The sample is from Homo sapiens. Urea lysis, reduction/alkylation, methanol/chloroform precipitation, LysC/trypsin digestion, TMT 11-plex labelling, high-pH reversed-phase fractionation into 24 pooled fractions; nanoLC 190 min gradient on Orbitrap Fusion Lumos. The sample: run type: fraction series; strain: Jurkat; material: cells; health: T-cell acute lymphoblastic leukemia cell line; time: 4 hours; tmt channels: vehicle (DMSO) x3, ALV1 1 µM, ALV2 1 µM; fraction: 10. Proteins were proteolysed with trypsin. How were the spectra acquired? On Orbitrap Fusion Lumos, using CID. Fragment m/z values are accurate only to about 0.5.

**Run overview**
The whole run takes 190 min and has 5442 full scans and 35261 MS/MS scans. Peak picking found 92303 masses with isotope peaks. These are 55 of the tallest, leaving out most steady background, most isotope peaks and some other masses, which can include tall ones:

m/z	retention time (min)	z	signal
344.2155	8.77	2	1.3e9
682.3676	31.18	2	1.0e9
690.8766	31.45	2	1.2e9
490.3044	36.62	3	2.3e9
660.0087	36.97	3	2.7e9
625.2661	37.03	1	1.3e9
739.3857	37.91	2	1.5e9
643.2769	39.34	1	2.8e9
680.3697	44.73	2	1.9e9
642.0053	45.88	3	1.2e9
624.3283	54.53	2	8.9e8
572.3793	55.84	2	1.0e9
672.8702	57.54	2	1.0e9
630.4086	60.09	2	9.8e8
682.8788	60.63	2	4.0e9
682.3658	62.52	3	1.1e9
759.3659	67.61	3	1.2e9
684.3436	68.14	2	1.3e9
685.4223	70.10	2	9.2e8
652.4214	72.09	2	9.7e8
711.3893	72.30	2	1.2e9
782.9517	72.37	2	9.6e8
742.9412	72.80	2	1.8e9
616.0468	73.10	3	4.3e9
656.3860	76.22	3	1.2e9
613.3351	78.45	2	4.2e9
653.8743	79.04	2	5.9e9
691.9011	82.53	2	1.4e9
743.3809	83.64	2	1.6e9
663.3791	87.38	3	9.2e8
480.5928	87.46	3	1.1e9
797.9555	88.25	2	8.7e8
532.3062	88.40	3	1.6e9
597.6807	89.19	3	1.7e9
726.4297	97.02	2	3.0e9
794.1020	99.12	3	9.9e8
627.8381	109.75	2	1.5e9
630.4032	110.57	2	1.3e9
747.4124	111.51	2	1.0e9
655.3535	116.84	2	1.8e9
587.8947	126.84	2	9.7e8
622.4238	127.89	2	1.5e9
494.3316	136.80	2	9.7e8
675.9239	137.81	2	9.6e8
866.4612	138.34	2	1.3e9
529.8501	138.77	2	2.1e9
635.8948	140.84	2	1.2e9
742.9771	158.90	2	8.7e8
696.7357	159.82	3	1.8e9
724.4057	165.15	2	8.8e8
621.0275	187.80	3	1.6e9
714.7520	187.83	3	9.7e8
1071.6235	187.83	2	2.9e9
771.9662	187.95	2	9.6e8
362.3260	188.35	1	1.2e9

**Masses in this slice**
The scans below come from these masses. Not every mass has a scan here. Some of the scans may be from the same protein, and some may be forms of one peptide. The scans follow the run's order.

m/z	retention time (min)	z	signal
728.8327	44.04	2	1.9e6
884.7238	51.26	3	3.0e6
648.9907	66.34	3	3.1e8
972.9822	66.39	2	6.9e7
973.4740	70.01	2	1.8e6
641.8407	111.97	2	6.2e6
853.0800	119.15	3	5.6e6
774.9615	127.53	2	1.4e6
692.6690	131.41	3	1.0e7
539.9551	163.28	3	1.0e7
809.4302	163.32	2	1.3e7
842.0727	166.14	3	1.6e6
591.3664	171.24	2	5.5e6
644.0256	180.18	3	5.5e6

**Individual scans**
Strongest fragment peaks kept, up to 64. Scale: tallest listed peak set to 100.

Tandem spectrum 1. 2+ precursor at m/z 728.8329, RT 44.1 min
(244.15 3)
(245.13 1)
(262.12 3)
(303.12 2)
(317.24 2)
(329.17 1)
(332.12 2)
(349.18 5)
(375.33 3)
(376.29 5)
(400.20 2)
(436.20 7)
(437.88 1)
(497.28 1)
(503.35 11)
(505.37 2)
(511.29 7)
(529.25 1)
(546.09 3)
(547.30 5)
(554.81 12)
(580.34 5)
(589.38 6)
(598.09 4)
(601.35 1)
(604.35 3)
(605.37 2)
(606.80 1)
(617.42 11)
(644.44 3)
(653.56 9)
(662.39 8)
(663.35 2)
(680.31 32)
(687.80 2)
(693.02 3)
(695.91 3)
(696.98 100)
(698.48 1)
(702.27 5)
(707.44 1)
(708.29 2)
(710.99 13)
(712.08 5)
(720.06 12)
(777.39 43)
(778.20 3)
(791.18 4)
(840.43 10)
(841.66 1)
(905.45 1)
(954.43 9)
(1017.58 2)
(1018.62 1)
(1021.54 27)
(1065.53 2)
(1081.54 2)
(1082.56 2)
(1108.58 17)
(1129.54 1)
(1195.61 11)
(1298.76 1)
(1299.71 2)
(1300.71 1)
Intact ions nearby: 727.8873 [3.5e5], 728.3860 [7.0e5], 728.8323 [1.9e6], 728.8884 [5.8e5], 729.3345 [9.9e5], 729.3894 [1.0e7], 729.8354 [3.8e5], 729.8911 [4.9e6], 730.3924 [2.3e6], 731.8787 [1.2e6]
Peaks accounted for: 262.12 y2 +QD, 349.18 y3 +S, 436.20 y4 +S, 680.31 y6 +PF, 840.43 y7 +C[+57.0215], 954.43 y8 +N, 503.35 b3 +[+229.1629]-SSV, 617.42 b4 +N, 777.39 b5 +C[+57.0215], 1021.54 b7 +PF, 1108.58 b8 +S, 1195.61 b9 +S, 244.15 y2-H2O, 332.12 y3-NH3, 662.39 y6-H2O, 376.29 a2, 589.38 a4, 720.06 precursor-H2O 2+, 778.20 b5 isotope
Possible peptides:
#1 [+229.1629]-SSVNC[+57.0215]PFSSQD [99%]

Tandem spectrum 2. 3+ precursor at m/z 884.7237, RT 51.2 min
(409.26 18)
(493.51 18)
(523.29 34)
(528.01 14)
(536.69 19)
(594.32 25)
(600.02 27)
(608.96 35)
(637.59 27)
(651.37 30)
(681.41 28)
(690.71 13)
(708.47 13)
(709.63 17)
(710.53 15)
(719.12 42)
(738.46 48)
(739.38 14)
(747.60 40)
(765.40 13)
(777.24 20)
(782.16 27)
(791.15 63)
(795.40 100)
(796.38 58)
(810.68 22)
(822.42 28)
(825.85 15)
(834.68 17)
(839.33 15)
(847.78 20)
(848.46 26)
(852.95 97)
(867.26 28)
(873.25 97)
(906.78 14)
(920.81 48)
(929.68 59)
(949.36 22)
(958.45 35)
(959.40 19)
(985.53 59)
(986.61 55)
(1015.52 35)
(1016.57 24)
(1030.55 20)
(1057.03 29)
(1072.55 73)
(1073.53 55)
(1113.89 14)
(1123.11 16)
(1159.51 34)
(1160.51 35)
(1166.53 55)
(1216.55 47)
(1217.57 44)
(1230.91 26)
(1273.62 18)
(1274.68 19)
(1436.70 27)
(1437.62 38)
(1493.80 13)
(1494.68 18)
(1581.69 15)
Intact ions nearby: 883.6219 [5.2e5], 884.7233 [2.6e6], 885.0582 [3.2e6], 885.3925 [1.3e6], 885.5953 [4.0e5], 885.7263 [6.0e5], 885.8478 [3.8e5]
Peaks accounted for: 409.26 y3 +SFR, 523.29 y4 +N, 594.32 y5 +A, 681.41 y6 +S, 738.46 y7 +G, 795.40 y8 +G, 958.45 y9 +Y, 1015.52 y10 +G, 608.96 y13 2+ +GSG, 690.71 y14 2+ +Y, 834.68 y18 2+, 651.37 b5, 708.47 b6 +G, 765.40 b7 +G, 822.42 b8 +G, 985.53 b9 +Y, 1273.62 b13, 637.59 b13 2+, 847.78 b18 2+, 929.68 b19 2+ +Y, 536.69 y11 2+ or b10 2+, 719.12 y15 2+ or b14 2+, 747.60 y16 2+ or b15 2+, 791.15 y17 2+ or b16 2+, 1072.55 y11 or b10, 1159.51 y12 or b11, 1216.55 y13 or b12, 1436.70 b14 or y15, 1493.80 y16 or b15, 739.38 y7 isotope, 796.38 y8 isotope, 959.40 y9 isotope, 1016.57 y10 isotope
Possible peptides:
#1 [+229.1629]-SGGGYGGGYSSGGYGSGGYGGSANSFR [99%]

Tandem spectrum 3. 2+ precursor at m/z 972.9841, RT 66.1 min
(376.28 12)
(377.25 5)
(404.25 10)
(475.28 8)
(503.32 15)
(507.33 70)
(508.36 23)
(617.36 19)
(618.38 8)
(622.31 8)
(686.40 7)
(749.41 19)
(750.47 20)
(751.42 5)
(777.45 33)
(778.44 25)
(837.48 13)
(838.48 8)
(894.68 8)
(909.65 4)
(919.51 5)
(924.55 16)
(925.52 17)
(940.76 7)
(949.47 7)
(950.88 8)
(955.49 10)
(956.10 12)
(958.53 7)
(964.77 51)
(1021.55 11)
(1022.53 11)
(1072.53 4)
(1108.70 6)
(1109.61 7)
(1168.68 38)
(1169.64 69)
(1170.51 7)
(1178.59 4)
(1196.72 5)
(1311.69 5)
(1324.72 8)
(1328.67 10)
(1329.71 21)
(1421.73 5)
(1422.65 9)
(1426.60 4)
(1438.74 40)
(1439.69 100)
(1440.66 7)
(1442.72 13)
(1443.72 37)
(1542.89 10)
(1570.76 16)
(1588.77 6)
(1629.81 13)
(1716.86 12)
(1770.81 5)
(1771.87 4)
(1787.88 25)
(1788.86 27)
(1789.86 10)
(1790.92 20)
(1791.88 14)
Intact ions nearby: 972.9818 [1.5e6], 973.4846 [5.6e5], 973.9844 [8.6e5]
Against scan 1, the neutral mass is about 488.30 Da heavier. Recurring here: that scan's b3, b4, b5, b7 and b8. Shifted by that mass: that scan's y2 to 750.47 (y4 here), y3 to 837.48 (y5 here), y4 to 924.55 (y6 here), y6 to 1168.68 (y8 here), y7 to 1328.67 (y9 here).
Peaks accounted for: 507.33 y2 +MK[+229.1629], 622.31 y3 +D, 750.47 y4 +Q, 837.48 y5 +S, 924.55 y6 +S, 1168.68 y8 +PF, 1328.67 y9 +C[+57.0215], 1442.72 y10 +N, 404.25 b2 +[+229.1629]-SS, 503.32 b3 +V, 617.36 b4 +N, 777.45 b5 +C[+57.0215], 1021.55 b7 +PF, 1108.70 b8 +S, 1438.74 b11 +SQD, 1311.69 y9-NH3, 1178.59 b9-NH3, 1421.73 b11-NH3, 475.28 a3, 749.41 a5, 376.28 a2 or y1, 508.36 y2 isotope, 618.38 b4 isotope, 751.42 y4 isotope, 838.48 y5 isotope
Possible peptides:
#1 [+229.1629]-SSVNC[+57.0215]PFSSQDMK[+229.1629] [99%]

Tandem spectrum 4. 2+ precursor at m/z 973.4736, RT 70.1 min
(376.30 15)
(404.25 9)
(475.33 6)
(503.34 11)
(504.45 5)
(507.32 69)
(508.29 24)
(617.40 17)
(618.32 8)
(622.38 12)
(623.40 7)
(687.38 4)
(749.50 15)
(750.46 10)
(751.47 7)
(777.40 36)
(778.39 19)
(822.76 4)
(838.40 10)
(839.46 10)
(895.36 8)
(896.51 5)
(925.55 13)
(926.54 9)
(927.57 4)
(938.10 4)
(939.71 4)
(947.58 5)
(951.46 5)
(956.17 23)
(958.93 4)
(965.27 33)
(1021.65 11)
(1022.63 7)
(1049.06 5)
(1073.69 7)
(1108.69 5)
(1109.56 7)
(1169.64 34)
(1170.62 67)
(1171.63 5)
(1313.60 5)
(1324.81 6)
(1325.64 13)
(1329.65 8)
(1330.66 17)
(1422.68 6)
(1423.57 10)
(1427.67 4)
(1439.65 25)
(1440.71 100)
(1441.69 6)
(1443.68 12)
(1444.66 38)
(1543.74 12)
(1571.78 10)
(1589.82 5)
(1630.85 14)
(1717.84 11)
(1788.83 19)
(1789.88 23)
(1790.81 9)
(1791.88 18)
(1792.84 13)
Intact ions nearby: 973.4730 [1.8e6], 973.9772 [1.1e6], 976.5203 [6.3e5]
Compared with scan 3, this peptide measures about 0.98 Da heavier. Recurring here: scan 3's b2, b3, b4, b5, b7, b8, y2 and y3.
Peaks accounted for: 507.32 y2 +MK[+229.1629], 622.38 y3 +D, 838.40 y5 +SQ[+0.9840], 925.55 y6 +S, 1169.64 y8 +PF, 1329.65 y9 +C[+57.0215], 1443.68 y10 +N, 404.25 b2 +[+229.1629]-SS, 503.34 b3 +V, 617.40 b4 +N, 777.40 b5 +C[+57.0215], 1021.65 b7 +PF, 1108.69 b8 +S, 1324.81 b10 +SQ[+0.9840], 1439.65 b11 +D, 1422.68 b11-NH3, 475.33 a3, 749.50 a5, 376.30 y1 or a2, 504.45 b3 isotope, 508.29 y2 isotope, 618.32 b4 isotope, 623.40 y3 isotope, 778.39 b5 isotope, 926.54 y6 isotope, 1022.63 b7 isotope
Possible peptides:
#1 [+229.1629]-SSVNC[+57.0215]PFSSQ[+0.9840]DMK[+229.1629] [95%]

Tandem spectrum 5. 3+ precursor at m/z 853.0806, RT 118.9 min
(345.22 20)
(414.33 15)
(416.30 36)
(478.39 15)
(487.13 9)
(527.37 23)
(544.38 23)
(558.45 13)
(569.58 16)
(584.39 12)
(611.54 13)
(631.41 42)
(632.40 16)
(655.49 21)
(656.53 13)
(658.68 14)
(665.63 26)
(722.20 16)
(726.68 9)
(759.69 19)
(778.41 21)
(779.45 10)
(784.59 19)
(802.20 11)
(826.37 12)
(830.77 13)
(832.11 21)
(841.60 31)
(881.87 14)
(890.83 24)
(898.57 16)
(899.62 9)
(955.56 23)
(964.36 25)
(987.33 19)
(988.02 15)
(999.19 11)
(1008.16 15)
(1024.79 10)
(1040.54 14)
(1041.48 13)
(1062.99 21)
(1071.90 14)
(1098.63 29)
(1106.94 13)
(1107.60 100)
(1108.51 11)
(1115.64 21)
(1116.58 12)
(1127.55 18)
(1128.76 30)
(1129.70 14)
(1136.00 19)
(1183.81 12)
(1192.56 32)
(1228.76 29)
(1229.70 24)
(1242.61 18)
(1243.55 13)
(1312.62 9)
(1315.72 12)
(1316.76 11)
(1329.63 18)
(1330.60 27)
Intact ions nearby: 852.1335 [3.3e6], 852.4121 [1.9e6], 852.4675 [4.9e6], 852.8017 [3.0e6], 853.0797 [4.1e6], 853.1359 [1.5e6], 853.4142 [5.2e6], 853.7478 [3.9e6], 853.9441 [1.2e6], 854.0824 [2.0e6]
Peaks accounted for: 345.22 y3 +GLR, 416.30 y4 +A, 544.38 y5 +Q, 631.41 y6 +S, 778.41 y7 +F, 1040.54 y9 +DM[+15.9949], 1127.55 y10 +S, 1242.61 y11 +D, 1329.63 y12 +S, 665.63 y12 2+, 722.20 y13 2+ +L, 802.20 y14 2+ +C[+57.0215], 414.33 b2 +[+229.1629]-AI, 655.49 b4 +LQ, 784.59 b5 +E, 898.57 b6 +N, 955.56 b7 +G, 1115.64 b8 +C[+57.0215], 1228.76 b9 +L, 1315.72 b10 +S, 658.68 b10 2+, 759.69 b12 2+ +DS, 1192.56 b20 2+, 1312.62 y12-NH3, 527.37 b3 or y5-NH3, 632.40 y6 isotope, 779.45 y7 isotope, 899.62 b6 isotope, 1116.58 b8 isotope, 1229.70 b9 isotope, 1243.55 y11 isotope, 1316.76 b10 isotope
Possible peptides:
#1 [+229.1629]-AILQENGC[+57.0215]LSDSDM[+15.9949]FSQAGLR [99%]

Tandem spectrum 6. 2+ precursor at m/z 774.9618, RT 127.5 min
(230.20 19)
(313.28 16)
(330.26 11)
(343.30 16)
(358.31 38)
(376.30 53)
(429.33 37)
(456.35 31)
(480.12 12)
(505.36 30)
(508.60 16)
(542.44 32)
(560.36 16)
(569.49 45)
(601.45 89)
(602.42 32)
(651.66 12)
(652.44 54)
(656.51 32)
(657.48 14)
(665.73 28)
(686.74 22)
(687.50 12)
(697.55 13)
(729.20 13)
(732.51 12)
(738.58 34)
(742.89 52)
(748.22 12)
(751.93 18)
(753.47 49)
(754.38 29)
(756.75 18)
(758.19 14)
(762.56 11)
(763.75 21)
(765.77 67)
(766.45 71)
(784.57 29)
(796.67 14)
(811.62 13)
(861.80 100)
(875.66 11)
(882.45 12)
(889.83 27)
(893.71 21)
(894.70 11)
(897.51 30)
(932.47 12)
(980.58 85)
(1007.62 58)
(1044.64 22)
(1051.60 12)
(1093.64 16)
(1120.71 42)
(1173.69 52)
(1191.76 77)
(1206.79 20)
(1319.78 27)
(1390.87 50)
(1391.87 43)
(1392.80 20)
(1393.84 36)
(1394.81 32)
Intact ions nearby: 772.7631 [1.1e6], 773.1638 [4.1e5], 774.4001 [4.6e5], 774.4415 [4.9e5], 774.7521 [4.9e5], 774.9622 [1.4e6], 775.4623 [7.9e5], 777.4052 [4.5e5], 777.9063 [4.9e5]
Peaks accounted for: 376.30 y1 +K[+229.1629], 505.36 y2 +E, 652.44 y3 +F, 893.71 y5 +QL, 1007.62 y6 +N, 1120.71 y7 +L, 1191.76 y8 +A, 358.31 b1 +[+229.1629]-Q, 429.33 b2 +A, 542.44 b3 +L, 656.51 b4 +N, 784.57 b5 +Q, 897.51 b6 +L, 1044.64 b7 +F, 1173.69 b8 +E, 875.66 y5-H2O, 330.26 a1, 765.77 precursor-H2O 2+, 657.48 b4 isotope, 894.70 y5 isotope
Possible peptides:
#1 [+229.1629]-QALNQLFEK[+229.1629] [99%]

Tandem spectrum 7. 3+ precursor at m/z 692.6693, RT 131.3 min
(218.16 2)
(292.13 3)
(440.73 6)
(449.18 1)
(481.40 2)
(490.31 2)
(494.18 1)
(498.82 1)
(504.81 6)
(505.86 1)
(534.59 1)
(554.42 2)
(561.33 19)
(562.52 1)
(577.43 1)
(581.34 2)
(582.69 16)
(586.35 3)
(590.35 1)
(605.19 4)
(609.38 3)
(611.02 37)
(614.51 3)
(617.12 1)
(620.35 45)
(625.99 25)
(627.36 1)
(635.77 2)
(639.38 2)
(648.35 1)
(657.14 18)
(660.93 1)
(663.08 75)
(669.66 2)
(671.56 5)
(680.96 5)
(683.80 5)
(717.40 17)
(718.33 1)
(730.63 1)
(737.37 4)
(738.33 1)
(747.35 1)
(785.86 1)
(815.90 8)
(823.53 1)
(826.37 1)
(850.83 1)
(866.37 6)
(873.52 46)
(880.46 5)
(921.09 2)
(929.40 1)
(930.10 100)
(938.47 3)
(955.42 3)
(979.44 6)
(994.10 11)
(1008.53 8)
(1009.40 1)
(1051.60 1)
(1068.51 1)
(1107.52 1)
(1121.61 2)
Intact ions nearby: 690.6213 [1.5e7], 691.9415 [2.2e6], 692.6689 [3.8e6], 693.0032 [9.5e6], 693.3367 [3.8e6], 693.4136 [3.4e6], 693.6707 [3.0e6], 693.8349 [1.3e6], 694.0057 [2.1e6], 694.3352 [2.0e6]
Peaks accounted for: 218.16 y2 +QA, 292.13 y5 2+ +HDL, 955.42 y8 +EQD, 586.35 b3 +[+229.1629]-NEL, 717.40 b4 +M, 880.46 b5 +Y, 1008.53 b6 +Q, 1121.61 b7 +L, 561.33 b7 2+, 625.99 b8 2+ +E, 815.90 b11 2+ +QDH, 873.52 b12 2+ +D, 930.10 b13 2+ +L, 994.10 b14 2+ +Q, 938.47 y8-NH3, 671.56 y11-H2O 2+, 718.33 b4 isotope, 1009.40 b6 isotope
Possible peptides:
#1 [+229.1629]-NELMYQLEQDHDLQA [99%]

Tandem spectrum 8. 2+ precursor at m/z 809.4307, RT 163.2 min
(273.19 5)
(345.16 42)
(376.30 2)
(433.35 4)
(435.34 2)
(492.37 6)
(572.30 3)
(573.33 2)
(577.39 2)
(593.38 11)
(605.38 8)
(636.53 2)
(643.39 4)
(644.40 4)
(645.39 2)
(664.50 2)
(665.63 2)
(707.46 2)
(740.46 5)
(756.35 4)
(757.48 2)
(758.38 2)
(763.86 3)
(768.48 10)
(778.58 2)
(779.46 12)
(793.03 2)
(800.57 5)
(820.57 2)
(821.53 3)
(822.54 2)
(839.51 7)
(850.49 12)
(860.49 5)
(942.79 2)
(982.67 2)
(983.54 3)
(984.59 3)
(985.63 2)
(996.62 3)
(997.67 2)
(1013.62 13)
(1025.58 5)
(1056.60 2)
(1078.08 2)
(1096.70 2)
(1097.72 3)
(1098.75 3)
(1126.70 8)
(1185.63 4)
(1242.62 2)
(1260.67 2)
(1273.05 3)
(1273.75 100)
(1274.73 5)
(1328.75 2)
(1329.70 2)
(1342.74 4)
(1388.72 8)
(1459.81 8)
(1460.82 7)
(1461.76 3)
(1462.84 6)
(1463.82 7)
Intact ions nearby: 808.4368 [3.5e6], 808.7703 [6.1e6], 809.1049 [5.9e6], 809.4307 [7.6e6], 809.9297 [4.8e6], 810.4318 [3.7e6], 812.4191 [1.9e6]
Peaks accounted for: 376.30 y1 +K[+229.1629], 433.35 y2 +G, 593.38 y3 +C[+57.0215], 779.46 y4 +W, 850.49 y5 +A, 1013.62 y6 +Y, 1126.70 y7 +L, 1273.75 y8 +F, 345.16 b1 +[+229.1629]-N[+0.9840], 492.37 b2 +F, 605.38 b3 +L, 768.48 b4 +Y, 839.51 b5 +A, 1025.58 b6 +W, 1185.63 b7 +C[+57.0215], 1242.62 b8 +G, 996.62 y6-NH3, 821.53 b5-H2O, 577.39 a3, 740.46 a4, 800.57 precursor-H2O 2+, 997.67 y6-NH3 isotope, 1274.73 y8 isotope
Possible peptides:
#1 [+229.1629]-N[+0.9840]FLYAWC[+57.0215]GK[+229.1629] [99%]

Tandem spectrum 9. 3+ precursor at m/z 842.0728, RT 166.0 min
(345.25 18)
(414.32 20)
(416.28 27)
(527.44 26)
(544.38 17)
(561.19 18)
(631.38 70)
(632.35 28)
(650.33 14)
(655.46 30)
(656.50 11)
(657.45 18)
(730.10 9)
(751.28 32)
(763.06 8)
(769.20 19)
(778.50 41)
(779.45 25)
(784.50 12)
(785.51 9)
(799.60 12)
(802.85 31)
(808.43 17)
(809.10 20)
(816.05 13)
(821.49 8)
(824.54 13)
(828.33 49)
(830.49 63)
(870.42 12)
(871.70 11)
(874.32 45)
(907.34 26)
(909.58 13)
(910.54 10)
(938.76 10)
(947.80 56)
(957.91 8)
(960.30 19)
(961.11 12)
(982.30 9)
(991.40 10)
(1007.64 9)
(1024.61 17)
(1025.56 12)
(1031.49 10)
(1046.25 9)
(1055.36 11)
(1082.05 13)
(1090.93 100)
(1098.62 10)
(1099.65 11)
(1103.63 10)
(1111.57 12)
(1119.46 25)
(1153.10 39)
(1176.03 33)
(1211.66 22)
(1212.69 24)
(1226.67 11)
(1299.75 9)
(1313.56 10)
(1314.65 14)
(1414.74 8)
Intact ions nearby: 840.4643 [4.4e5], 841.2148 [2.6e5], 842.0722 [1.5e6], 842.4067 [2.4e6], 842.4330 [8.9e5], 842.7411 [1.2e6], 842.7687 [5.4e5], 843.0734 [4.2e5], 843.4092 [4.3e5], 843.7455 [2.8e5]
Relative to scan 5, this peptide measures about 33.02 Da lighter. Shared peaks include that scan's b2, b4, b5, y3, y4, y5, y6 and y7. Moved by the same mass, divided by the ion's charge: scan 5's b20 2+ to 1176.03.
Peaks accounted for: 345.25 y3 +GLR, 416.28 y4 +A, 544.38 y5 +Q, 631.38 y6 +S, 778.50 y7 +F, 909.58 y8 +M, 1024.61 y9 +D, 1111.57 y10 +S, 1226.67 y11 +D, 1313.56 y12 +S, 657.45 y12 2+, 414.32 b2 +[+229.1629]-AI, 527.44 b3 +L, 655.46 b4 +Q, 784.50 b5 +E, 1098.62 b8 +N[-17.0265]GC[+57.0215], 1211.66 b9 +L, 650.33 b10 2+ +S, 751.28 b12 2+ +DS, 808.43 b13 2+ +D, 874.32 b14 2+ +M, 947.80 b15 2+ +F, 1090.93 b18 2+ +SQA, 1176.03 b20 2+ +GL, 799.60 b13-H2O 2+, 632.35 y6 isotope, 656.50 b4 isotope, 779.45 y7 isotope, 910.54 y8 isotope, 1025.56 y9 isotope
Possible peptides:
#1 [+229.1629]-AILQEN[-17.0265]GC[+57.0215]LSDSDMFSQAGLR [70%]

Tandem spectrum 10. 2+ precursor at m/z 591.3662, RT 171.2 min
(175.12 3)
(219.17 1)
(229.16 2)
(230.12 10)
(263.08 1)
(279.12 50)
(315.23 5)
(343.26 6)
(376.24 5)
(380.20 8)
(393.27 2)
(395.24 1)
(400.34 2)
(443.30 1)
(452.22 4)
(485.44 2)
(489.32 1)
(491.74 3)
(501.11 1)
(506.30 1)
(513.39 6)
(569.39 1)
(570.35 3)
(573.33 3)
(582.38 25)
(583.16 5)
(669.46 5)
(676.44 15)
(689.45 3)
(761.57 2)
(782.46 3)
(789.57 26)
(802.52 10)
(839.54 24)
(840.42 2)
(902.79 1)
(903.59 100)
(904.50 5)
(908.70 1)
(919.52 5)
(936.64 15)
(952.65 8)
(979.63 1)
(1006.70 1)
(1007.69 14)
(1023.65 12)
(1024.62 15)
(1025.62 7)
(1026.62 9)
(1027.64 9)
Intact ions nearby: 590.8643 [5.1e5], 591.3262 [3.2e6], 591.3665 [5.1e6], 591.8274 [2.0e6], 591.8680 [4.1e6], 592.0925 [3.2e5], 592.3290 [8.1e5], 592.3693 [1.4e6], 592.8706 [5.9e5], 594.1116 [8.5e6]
Peaks accounted for: 175.12 y1 +R, 393.27 y3 +FA, 669.46 y5 +YI, 782.46 y6 +L, 839.54 y7 +G, 343.26 b1 +[+229.1629]-L, 400.34 b2 +G, 513.39 b3 +L, 676.44 b4 +Y, 789.57 b5 +I, 936.64 b6 +F, 1007.69 b7 +A, 229.16 y2-NH3, 376.24 y3-NH3, 315.23 a1, 485.44 a3, 761.57 a5, 582.38 precursor-H2O 2+, 840.42 y7 isotope
Possible peptides:
#1 [+229.1629]-LGLYIFAR [99%]

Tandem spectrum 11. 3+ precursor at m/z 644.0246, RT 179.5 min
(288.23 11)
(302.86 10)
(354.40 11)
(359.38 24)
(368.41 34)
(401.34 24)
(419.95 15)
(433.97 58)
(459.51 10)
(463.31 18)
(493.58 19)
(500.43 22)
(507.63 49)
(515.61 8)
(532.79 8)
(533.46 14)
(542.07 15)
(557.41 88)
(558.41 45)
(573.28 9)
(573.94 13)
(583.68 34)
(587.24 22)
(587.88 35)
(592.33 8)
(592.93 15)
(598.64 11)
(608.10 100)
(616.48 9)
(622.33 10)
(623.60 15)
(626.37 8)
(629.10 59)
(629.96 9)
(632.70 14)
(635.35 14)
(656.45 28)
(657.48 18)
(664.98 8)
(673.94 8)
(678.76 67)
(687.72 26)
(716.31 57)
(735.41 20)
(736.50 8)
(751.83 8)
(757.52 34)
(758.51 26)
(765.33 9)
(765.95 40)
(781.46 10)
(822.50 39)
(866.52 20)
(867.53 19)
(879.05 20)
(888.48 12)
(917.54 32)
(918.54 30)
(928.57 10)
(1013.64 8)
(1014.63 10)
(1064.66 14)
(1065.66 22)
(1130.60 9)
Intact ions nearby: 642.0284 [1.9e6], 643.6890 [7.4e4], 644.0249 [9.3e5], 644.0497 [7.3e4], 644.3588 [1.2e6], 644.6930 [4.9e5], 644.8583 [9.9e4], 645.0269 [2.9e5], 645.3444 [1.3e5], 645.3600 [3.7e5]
Peaks accounted for: 288.23 y2 +LR, 401.34 y3 +L, 500.43 y4 +V, 557.41 y5 +G, 656.45 y6 +V, 757.52 y7 +T, 917.54 y8 +C[+57.0215], 459.51 y8 2+, 1064.66 y9 +F, 532.79 y9 2+, 598.64 y10 2+ +M, 622.33 b4, 735.41 b5 +I, 368.41 b5 2+, 866.52 b6 +M, 433.97 b6 2+, 1013.64 b7 +F, 507.63 b7 2+, 587.24 b8 2+ +C[+57.0215], 687.72 b10 2+ +TV, 716.31 b11 2+ +G, 765.33 b12 2+ +V, 736.50 b5 isotope
Possible peptides:
#1 [+229.1629]-PHASIMFC[+57.0215]TVGVLLR [99%]

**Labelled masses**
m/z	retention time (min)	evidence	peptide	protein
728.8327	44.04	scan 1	[+229.1629]-SSVNC[+57.0215]PFSSQD	DHX9
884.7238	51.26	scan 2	[+229.1629]-SGGGYGGGYSSGGYGSGGYGGSANSFR	DHX9
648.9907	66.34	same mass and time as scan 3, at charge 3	[+229.1629]-SSVNC[+57.0215]PFSSQDMK[+229.1629]	DHX9
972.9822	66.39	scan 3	[+229.1629]-SSVNC[+57.0215]PFSSQDMK[+229.1629]	DHX9
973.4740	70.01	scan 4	[+229.1629]-SSVNC[+57.0215]PFSSQ[+0.9840]DMK[+229.1629]	DHX9
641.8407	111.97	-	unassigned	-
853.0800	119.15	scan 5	[+229.1629]-AILQENGC[+57.0215]LSDSDM[+15.9949]FSQAGLR	LRPPRC
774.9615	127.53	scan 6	[+229.1629]-QALNQLFEK[+229.1629]	AQR
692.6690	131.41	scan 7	[+229.1629]-NELMYQLEQDHDLQA	DHX9
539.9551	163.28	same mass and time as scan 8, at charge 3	[+229.1629]-N[+0.9840]FLYAWC[+57.0215]GK[+229.1629]	DHX9
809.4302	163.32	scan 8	[+229.1629]-N[+0.9840]FLYAWC[+57.0215]GK[+229.1629]	DHX9
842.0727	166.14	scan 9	[+229.1629]-AILQEN[-17.0265]GC[+57.0215]LSDSDMFSQAGLR (uncertain)	LRPPRC, if the peptide is right
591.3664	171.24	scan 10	[+229.1629]-LGLYIFAR	AQR
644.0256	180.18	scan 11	[+229.1629]-PHASIMFC[+57.0215]TVGVLLR	DHX9

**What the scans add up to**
- Scans 1, 2, 3, 4, 7, 8 and 11: 6 peptides of ATP-dependent RNA helicase A (DHX9, Q08211). These scans cover residues 6-14, 366-380, 482-496, 1025-1037 and 1181-1207 of its 1270 residues.
- Scans 6 and 10: 2 peptides of RNA helicase aquarius (AQR, O60306). These scans cover residues 857-865 and 1299-1306 of its 1485 residues.